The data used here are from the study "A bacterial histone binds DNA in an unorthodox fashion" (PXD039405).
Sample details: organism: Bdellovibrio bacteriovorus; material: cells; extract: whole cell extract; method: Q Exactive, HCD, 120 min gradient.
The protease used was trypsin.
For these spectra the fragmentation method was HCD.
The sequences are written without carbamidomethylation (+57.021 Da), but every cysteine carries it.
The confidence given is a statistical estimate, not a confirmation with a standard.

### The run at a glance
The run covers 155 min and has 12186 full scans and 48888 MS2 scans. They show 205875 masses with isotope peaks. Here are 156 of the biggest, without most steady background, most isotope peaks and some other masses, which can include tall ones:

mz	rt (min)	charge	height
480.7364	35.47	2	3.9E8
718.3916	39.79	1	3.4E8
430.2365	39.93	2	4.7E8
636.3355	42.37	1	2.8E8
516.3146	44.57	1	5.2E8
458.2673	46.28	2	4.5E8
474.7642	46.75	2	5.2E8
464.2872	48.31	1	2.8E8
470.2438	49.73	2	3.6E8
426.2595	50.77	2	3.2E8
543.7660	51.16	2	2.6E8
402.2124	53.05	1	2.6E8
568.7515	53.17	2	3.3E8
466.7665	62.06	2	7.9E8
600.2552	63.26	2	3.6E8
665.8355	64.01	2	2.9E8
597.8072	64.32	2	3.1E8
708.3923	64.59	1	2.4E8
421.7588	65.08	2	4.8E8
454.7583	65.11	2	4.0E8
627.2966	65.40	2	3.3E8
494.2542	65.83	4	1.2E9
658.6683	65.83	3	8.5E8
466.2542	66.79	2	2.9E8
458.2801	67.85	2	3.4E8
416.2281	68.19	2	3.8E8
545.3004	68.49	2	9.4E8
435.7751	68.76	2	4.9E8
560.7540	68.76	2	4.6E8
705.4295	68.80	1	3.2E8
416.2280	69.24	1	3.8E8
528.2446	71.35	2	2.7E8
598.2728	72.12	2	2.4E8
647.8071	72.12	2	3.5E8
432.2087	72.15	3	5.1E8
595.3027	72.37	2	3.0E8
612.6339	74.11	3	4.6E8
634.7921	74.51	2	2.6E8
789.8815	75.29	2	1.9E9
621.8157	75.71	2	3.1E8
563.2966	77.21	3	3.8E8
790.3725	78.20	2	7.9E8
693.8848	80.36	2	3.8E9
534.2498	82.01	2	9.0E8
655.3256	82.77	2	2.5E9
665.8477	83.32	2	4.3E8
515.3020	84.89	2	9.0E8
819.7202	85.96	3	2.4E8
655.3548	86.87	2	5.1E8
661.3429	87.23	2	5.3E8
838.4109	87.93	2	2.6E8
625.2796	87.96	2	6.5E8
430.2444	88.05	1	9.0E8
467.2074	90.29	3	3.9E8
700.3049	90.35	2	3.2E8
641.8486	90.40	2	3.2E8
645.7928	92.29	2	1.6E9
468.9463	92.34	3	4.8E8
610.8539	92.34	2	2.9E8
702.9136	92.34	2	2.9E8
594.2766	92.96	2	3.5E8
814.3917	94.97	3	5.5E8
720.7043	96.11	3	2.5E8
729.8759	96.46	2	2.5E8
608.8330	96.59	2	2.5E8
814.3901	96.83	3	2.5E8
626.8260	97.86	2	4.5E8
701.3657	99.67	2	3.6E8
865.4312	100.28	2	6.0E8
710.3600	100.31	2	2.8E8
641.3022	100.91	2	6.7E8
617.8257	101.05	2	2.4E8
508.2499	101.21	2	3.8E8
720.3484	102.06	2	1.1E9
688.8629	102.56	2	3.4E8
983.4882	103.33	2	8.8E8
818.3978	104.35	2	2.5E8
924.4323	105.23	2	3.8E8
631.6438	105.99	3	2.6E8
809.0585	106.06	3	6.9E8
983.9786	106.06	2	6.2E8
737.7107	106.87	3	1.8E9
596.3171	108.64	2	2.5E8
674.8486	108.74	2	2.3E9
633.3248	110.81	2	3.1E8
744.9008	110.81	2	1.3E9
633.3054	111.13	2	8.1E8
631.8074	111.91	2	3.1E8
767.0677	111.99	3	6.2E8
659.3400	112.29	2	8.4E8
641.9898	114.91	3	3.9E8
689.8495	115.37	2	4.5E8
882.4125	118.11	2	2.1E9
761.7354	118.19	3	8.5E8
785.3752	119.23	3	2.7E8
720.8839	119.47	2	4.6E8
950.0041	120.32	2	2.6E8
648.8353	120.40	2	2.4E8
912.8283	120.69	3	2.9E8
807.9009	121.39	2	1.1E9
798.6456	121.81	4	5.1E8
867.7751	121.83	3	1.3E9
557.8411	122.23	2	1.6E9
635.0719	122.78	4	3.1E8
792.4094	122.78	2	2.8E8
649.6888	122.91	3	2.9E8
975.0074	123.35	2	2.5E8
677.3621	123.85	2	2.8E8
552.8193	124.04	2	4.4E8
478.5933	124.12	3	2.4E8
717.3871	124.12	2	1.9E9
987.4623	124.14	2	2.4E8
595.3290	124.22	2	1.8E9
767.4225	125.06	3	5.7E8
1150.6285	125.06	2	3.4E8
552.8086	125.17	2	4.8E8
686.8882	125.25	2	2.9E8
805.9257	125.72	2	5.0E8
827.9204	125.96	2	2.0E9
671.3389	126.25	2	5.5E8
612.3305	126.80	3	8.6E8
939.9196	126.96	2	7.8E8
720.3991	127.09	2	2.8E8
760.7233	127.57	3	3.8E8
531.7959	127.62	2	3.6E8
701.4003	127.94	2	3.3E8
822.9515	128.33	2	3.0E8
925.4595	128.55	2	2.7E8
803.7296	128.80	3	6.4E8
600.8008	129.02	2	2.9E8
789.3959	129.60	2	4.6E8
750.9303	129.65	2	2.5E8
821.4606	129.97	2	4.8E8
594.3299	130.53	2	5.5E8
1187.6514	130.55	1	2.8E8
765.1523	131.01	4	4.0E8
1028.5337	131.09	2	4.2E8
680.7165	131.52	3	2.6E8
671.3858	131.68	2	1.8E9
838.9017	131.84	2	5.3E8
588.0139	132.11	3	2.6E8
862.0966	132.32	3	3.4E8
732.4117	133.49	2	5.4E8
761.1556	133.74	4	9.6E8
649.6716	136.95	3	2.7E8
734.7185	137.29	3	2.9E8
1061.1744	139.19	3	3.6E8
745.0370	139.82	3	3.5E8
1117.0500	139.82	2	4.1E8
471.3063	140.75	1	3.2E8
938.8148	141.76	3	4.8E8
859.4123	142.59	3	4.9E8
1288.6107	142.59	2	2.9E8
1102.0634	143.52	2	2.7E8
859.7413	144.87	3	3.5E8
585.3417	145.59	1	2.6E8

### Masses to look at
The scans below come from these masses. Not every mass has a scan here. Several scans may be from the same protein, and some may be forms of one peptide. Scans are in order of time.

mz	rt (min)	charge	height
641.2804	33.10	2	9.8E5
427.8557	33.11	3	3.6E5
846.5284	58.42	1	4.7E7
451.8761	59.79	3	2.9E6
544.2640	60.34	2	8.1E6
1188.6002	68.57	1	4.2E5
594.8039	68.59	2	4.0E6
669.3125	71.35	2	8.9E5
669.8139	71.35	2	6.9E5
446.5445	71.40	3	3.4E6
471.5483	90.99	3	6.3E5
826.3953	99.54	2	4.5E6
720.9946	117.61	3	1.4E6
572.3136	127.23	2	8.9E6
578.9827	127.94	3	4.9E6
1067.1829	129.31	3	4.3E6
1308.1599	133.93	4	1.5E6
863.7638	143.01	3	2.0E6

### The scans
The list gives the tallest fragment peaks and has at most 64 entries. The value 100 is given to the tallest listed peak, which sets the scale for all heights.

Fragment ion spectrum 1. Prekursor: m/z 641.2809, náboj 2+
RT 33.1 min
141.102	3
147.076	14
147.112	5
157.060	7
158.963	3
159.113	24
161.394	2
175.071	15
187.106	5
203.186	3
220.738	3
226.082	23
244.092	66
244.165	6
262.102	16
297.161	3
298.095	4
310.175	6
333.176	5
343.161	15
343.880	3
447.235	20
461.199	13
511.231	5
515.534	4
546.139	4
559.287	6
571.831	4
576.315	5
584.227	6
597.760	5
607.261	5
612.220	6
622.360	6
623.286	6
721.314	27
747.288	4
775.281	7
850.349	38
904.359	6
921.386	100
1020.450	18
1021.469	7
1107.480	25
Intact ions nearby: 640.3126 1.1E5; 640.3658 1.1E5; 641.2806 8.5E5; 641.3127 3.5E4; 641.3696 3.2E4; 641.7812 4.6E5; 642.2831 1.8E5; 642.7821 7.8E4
Candidates:
* SSSVAENCHYK, probability 99%
Assigned peaks: 147.08 is a2, 147.11 is y1, 157.06 is b2-H2O, 159.11 is internal SV-CO, 175.07 is b2, 187.11 is internal SV, 244.09 is b3-H2O, 262.10 is b3, 298.10 is internal CH, 310.18 is y2, 343.16 is b4-H2O, 447.24 is y3, 461.20 is y7(2+), 597.76 is y10(2+), 607.26 is y4, 721.31 is y5, 850.35 is y6, 904.36 is y7-NH3, 921.39 is y7, 1020.45 is y8, 1107.48 is y9

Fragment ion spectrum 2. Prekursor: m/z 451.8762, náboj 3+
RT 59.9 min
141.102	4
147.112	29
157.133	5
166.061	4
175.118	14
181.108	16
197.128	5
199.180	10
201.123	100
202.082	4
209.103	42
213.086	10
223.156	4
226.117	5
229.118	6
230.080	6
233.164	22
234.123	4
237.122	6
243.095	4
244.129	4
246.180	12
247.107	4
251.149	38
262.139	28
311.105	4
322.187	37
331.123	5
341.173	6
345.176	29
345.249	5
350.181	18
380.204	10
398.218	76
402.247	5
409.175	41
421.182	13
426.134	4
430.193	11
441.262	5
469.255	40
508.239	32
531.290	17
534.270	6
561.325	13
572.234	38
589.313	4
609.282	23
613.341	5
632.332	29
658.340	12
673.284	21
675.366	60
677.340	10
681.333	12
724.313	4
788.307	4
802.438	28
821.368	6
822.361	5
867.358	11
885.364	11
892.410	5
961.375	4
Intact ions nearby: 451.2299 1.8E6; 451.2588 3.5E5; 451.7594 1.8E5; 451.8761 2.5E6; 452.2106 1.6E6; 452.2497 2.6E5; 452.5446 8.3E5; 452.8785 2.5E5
Candidates:
* FLHAPDTYM[+15.9949]DK, probability 99%
Assigned peaks: 147.11 is y1, 233.16 is a2, 244.13 is y2-H2O, 262.14 is y2, 322.19 is internal LHA, 341.17 is b6(2+), 345.18 is y3-CH4SO, 380.20 is b3-H2O, 398.22 is b3, 409.18 is y3, 421.18 is internal HAPD, 426.13 is internal YM[+15.9949]D, 441.26 is a4, 469.26 is b4, 508.24 is y4-CH4SO, 572.23 is y4, 609.28 is y5-CH4SO, 673.28 is y5, 681.33 is b6, 724.31 is y6-CH4SO, 788.31 is y6, 821.37 is y7-CH4SO, 867.36 is y7-H2O, 885.36 is y7
Probably co-isolated: VGLTEAGVR, charge 2, m/z 451.26; its peaks: 175.12 is y1, 402.25 is y4, 531.29 is y5, 632.33 is y6, 802.44 is y8

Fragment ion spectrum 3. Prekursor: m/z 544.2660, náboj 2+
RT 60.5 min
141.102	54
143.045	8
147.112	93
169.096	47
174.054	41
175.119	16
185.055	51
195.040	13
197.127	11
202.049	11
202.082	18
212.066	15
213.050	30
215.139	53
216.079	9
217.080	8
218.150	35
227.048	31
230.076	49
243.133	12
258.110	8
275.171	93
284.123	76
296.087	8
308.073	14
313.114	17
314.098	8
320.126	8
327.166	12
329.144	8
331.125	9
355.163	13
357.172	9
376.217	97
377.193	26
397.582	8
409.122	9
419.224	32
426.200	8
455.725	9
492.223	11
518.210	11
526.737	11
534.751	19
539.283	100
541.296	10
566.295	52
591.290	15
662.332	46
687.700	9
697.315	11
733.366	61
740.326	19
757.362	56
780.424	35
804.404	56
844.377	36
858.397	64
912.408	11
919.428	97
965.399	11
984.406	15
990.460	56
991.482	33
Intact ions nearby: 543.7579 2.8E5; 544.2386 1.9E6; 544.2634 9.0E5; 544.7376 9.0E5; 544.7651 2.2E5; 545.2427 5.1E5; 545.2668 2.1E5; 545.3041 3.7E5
Candidates:
* PADAAAVDAMR, probability 99%
Assigned peaks: 141.10 is a2, 169.10 is b2, 175.12 is y1, 258.11 is internal ADA, 284.12 is b3, 327.17 is a4, 329.14 is internal ADAA, 355.16 is b4, 377.19 is y3, 426.20 is b5, 492.22 is y4, 591.29 is y5, 662.33 is y6, 733.37 is y7, 804.40 is y8, 919.43 is y9, 990.46 is y10

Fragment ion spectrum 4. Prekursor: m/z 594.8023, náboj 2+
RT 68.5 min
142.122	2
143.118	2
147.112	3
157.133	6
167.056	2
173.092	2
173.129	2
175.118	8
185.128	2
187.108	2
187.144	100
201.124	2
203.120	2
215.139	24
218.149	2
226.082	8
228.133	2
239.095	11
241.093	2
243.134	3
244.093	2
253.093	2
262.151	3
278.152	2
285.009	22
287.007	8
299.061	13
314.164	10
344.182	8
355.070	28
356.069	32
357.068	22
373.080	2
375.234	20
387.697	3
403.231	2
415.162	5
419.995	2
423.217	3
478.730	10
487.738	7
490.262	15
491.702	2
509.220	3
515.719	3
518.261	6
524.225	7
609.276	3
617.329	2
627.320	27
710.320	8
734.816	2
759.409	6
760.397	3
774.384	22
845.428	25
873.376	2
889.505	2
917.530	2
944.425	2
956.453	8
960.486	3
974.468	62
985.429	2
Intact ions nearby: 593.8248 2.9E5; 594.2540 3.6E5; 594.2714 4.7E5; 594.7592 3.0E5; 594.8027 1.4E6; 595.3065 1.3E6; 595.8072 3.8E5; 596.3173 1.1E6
Candidates:
* TIEAFHDLSR, probability 99%
Assigned peaks: 173.13 is internal LS-CO, 175.12 is y1, 187.14 is a2, 201.12 is internal LS, 215.14 is b2, 243.13 is internal IE, 253.09 is internal HD, 262.15 is y2, 314.16 is y5(2+), 344.18 is b3, 375.23 is y3, 387.70 is y6(2+), 423.22 is y7(2+), 478.73 is y8-H2O(2+), 487.74 is y8(2+), 490.26 is y4, 627.32 is y5, 774.38 is y6, 845.43 is y7, 956.45 is y8-H2O, 974.47 is y8

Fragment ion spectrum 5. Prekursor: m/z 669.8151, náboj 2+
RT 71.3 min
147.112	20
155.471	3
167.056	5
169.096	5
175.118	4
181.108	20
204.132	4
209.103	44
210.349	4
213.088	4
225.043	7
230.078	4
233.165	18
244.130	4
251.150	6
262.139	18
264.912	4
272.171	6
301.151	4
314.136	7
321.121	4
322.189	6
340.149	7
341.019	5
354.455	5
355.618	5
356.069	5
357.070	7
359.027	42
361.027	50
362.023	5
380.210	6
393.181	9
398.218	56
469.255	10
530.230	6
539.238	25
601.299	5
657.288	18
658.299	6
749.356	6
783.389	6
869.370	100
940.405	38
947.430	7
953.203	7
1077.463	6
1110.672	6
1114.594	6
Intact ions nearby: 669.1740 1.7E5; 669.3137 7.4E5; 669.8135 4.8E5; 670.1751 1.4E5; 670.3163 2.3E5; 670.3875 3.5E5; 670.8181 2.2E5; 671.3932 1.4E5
Candidates:
* FLHAPDTYMDK as its M+1 isotope, probability 99%
Assigned peaks: 147.11 is y1, 169.10 is internal AP, 181.11 is internal HA-CO, 209.10 is internal HA, 213.09 is internal PD, 233.17 is a2, 244.13 is y2-H2O, 251.15 is internal LH, 262.14 is y2, 314.14 is internal PDT, 322.19 is internal LHA, 380.21 is b3-H2O, 393.18 is y3, 398.22 is b3, 469.26 is b4, 530.23 is y9-H2O(2+), 539.24 is y9(2+), 657.29 is y5, 869.37 is y7, 940.41 is y8, 1077.46 is y9

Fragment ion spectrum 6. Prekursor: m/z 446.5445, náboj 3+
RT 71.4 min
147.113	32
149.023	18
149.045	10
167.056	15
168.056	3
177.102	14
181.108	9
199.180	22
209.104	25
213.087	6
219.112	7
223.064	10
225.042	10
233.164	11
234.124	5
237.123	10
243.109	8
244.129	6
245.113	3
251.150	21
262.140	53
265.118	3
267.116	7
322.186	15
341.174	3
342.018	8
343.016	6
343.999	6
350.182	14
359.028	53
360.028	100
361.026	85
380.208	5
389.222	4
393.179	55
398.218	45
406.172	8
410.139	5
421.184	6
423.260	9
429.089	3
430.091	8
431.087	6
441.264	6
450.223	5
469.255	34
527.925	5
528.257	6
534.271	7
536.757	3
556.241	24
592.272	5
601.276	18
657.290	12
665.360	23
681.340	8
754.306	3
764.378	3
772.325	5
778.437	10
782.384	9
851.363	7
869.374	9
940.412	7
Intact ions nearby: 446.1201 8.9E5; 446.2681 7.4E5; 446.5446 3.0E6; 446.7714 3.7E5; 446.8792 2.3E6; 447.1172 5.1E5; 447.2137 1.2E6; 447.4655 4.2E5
Relative to scan 2, the neutral mass is about 16.00 Da lighter. Recurring here: that scan's b3, b4, b6, b6(2+), y1 and y2. Shifted by that mass: that scan's y3 to 393.18, y4 to 556.24, y5 to 657.29, y6 to 772.33, y7 to 869.37.
Candidates:
* FLHAPDTYMDK, probability 99%
Assigned peaks: 147.11 is y1, 233.16 is a2, 244.13 is y2-H2O, 245.11 is y2-NH3, 262.14 is y2, 322.19 is internal LHA, 341.17 is b6(2+), 380.21 is b3-H2O, 393.18 is y3, 398.22 is b3, 410.14 is internal YMD, 421.18 is internal HAPD, 441.26 is a4, 469.26 is b4, 556.24 is y4, 657.29 is y5, 681.34 is b6, 754.31 is y6-H2O, 764.38 is b7-H2O, 772.33 is y6, 782.38 is b7, 851.36 is y7-H2O, 869.37 is y7, 940.41 is y8

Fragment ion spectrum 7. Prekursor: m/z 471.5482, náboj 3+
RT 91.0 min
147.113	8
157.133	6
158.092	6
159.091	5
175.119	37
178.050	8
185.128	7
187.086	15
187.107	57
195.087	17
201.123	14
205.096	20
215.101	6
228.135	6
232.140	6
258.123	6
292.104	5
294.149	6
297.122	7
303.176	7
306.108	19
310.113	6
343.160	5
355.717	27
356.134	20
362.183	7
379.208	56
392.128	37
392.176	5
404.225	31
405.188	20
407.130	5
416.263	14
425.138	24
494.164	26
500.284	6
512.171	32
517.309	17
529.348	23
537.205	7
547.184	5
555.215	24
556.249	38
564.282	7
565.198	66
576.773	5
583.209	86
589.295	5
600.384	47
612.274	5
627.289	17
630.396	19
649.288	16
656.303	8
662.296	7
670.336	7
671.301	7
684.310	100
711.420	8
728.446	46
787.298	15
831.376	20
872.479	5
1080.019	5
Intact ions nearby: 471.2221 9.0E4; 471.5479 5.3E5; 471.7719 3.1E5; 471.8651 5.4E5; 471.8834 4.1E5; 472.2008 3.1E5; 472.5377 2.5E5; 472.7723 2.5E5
Candidates: unassigned

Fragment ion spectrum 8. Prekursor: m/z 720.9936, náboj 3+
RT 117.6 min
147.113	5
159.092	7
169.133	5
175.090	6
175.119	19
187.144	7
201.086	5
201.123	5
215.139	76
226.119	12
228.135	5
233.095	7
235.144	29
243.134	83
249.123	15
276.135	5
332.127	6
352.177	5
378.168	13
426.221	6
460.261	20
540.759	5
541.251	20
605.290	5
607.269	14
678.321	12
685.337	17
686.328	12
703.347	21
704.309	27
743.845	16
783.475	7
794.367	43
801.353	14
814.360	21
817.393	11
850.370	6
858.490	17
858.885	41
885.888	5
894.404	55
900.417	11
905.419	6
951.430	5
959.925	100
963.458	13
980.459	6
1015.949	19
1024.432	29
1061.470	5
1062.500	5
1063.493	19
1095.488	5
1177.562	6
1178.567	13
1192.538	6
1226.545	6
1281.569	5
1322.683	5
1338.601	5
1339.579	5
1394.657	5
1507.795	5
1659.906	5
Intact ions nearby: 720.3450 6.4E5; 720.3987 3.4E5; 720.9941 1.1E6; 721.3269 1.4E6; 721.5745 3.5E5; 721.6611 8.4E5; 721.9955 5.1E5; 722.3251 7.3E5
Candidates:
* IEMAETMFQYVDQDRER, probability 99%
Assigned peaks: 175.12 is y1, 201.09 is internal AE, 215.14 is a2, 233.10 is internal TM, 243.13 is b2, 276.14 is internal FQ, 332.13 is internal EMA, 352.18 is y5(2+), 378.17 is internal YVD, 460.26 is y3, 540.76 is y8(2+), 678.32 is y10(2+), 685.34 is y5-H2O, 686.33 is y5-NH3, 703.35 is y5, 743.85 is y11(2+), 794.37 is y12(2+), 801.35 is y6-NH3, 850.37 is y13-NH3(2+), 858.89 is y13(2+), 885.89 is y14-NH3(2+), 894.40 is y14(2+), 900.42 is y7-NH3, 959.93 is y15(2+), 1062.50 is y8-H2O, 1338.60 is y10-NH3

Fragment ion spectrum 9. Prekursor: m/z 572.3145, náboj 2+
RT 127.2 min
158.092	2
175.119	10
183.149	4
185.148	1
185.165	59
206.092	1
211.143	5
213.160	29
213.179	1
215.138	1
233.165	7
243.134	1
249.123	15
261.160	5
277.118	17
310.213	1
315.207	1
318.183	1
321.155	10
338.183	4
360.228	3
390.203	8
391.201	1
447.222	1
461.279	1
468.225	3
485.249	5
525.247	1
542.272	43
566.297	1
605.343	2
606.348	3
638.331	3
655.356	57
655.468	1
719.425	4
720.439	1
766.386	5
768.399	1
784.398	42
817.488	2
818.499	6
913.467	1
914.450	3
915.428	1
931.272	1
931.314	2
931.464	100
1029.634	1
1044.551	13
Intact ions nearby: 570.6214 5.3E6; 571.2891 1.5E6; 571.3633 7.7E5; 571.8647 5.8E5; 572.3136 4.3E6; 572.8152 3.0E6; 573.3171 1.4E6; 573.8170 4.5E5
Candidates:
* VLFELGFYR, probability 99%
Assigned peaks: 158.09 is y1-NH3, 175.12 is y1, 185.17 is a2, 213.16 is b2, 215.14 is internal EL-CO, 233.17 is internal LF-CO, 243.13 is internal EL, 249.12 is internal FE-CO, 261.16 is internal LF, 277.12 is internal FE, 318.18 is internal LGF, 321.16 is y2-NH3, 338.18 is y2, 360.23 is b3, 390.20 is internal LFE, 447.22 is internal FELG, 468.23 is y3-NH3, 485.25 is y3, 525.25 is y4-NH3, 542.27 is y4, 638.33 is y5-NH3, 655.36 is y5, 766.39 is y6-H2O, 784.40 is y6, 931.46 is y7, 1044.55 is y8

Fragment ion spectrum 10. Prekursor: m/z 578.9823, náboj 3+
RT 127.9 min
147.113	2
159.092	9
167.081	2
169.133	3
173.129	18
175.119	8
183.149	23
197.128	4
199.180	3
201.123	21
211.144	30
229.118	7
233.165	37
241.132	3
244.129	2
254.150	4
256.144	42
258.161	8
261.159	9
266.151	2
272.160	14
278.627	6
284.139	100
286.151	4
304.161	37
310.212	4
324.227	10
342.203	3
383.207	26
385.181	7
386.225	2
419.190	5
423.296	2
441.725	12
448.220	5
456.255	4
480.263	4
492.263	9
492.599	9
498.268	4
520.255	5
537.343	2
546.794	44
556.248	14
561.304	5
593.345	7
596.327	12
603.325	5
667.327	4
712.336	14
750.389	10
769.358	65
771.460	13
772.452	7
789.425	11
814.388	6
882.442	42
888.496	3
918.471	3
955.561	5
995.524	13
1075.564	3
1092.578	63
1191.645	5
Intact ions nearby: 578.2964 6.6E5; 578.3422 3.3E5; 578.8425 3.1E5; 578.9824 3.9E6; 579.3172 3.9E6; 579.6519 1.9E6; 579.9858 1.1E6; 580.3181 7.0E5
Candidates:
* FLPWVPLIGGVHDER, probability 99%
Assigned peaks: 159.09 is imm W, 169.13 is internal VP-CO, 175.12 is y1, 183.15 is internal LP-CO, 197.13 is internal VP, 211.14 is internal LP, 233.17 is a2, 256.14 is internal PW-CO, 261.16 is b2, 278.63 is y4(2+), 284.14 is internal PW, 286.15 is y2-H2O, 304.16 is y2, 310.21 is internal VPL, 324.23 is internal PLI, 383.21 is internal PWV, 385.18 is y7(2+), 419.19 is y3, 423.30 is internal VPLI, 441.73 is y8(2+), 480.26 is internal PWVP, 492.26 is y13(3+), 492.60 is y13(3+)+i, 498.27 is y9(2+), 537.34 is internal PLIGGV, 546.79 is y10(2+), 556.25 is y4, 593.35 is internal PWVPL, 596.33 is y11(2+), 712.34 is y6, 769.36 is y7, 882.44 is y8, 995.52 is y9, 1092.58 is y10, 1191.65 is y11

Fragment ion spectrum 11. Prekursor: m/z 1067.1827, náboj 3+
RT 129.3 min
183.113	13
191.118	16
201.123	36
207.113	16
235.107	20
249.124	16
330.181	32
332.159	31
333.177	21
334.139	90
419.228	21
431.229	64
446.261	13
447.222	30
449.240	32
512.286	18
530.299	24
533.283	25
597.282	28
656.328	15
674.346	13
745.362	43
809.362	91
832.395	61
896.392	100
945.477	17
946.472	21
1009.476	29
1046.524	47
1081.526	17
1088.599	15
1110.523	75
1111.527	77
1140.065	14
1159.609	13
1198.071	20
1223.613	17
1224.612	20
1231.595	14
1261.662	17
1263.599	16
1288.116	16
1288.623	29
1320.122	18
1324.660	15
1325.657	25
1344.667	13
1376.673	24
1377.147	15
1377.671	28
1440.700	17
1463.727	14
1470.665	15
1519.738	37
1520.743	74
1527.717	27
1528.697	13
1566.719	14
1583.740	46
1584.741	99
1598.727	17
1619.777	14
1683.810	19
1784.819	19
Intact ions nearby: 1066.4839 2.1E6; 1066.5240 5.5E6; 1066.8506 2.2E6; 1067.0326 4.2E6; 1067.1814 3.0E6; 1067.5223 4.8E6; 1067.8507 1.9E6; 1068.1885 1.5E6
Candidates:
* AFDIINMDGTVVIGEGERDEAPM[+15.9949]LYIGEK as its M+1 isotope, probability 85%
Assigned peaks: 191.12 is a2, 333.18 is y3, 334.14 is b3, 419.23 is a4, 446.26 is y4, 447.22 is b4, 656.33 is b6-H2O, 674.35 is b6, 1081.53 is b20(2+), 1140.07 is y21(2+), 1263.60 is y11-H2O, 1288.12 is y24-CH4SO(2+), 1288.62 is y24-CH4SO(2+)+i, 1320.12 is y24(2+), 1344.67 is y25-CH4SO(2+), 1376.67 is y25(2+), 1377.15 is b25(2+)

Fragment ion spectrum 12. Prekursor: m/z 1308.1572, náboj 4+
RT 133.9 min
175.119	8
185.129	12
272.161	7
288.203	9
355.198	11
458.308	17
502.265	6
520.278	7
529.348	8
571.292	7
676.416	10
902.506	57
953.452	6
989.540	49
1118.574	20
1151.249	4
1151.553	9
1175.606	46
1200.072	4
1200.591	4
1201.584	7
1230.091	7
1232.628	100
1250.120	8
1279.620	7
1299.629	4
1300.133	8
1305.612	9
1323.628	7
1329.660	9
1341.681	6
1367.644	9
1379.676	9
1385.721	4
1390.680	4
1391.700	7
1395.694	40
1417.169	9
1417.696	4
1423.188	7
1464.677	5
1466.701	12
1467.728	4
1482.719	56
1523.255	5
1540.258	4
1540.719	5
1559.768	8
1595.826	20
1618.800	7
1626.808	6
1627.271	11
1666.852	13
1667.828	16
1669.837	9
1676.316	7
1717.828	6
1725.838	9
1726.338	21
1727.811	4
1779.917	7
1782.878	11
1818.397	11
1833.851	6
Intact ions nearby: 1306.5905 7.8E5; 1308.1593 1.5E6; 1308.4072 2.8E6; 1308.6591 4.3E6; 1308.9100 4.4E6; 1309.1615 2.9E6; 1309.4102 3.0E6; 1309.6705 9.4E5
Candidates: unidentified

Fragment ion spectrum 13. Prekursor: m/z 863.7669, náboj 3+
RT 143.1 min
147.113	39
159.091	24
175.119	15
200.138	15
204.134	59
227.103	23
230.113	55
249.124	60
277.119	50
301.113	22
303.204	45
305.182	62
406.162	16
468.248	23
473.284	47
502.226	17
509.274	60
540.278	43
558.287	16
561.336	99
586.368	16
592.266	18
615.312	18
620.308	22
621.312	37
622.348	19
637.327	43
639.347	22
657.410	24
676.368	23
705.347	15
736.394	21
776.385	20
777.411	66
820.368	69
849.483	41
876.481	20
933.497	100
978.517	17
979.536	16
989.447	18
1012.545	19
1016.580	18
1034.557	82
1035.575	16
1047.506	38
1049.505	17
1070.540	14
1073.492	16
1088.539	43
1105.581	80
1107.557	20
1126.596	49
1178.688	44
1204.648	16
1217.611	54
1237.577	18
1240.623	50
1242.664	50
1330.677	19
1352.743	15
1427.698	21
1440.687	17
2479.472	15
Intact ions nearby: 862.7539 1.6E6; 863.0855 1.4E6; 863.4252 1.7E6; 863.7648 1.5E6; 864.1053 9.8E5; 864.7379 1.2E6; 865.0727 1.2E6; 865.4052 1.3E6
Candidates:
* FTVDELASGSVMFVATGVTDGPFLK as its M+1 isotope, probability 99%
Assigned peaks: 147.11 is y1, 204.13 is y3(2+), 230.11 is internal ATG, 249.12 is b2, 509.27 is y10-NH3(2+), 561.34 is y5, 592.27 is b5, 676.37 is y6, 705.35 is b6, 776.39 is b7, 777.41 is y7, 876.48 is y8, 933.50 is y9, 989.45 is b10-H2O, 1034.56 is y10, 1088.54 is b11-H2O, 1105.58 is y11, 1204.65 is y12, 1237.58 is b12

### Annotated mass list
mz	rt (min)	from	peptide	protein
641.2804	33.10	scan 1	SSSVAENCHYK	Putative ribosomal protein N-acetyltransferase (Q6MNS3)
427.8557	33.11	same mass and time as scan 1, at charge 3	SSSVAENCHYK	Putative ribosomal protein N-acetyltransferase (Q6MNS3)
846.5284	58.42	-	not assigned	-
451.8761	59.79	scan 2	FLHAPDTYM[+15.9949]DK	glpX
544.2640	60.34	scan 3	PADAAAVDAMR	glpX
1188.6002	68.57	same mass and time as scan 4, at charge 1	TIEAFHDLSR	glpX
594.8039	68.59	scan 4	TIEAFHDLSR	glpX
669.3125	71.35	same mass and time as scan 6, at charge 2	FLHAPDTYMDK	glpX
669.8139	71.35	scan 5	FLHAPDTYMDK as its M+1 isotope	glpX
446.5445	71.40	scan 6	FLHAPDTYMDK	glpX
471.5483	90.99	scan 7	not assigned	-
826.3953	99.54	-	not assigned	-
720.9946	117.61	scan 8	IEMAETMFQYVDQDRER	Putative ribosomal protein N-acetyltransferase (Q6MNS3)
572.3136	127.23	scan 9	VLFELGFYR	Putative ribosomal protein N-acetyltransferase (Q6MNS3)
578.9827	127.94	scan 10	FLPWVPLIGGVHDER	Putative ribosomal protein N-acetyltransferase (Q6MNS3)
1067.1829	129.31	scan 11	AFDIINMDGTVVIGEGERDEAPM[+15.9949]LYIGEK as its M+1 isotope	glpX
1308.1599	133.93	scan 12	not assigned	-
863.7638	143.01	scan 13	FTVDELASGSVMFVATGVTDGPFLK as its M+1 isotope	glpX

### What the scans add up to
- Scans 1, 8, 9 and 10: 4 peptides of Putative ribosomal protein N-acetyltransferase (Bd1164, Q6MNS3). These scans cover residues 22-38, 42-56, 126-134 and 146-156 of its 184 residues.
- Scans 2, 3, 4, 5, 6, 11 and 13: 5 peptides of Fructose-1,6-bisphosphatase (glpX, Q6MLT6). These scans cover residues 31-41, 43-71, 114-124, 257-281 and 307-316 of its 320 residues.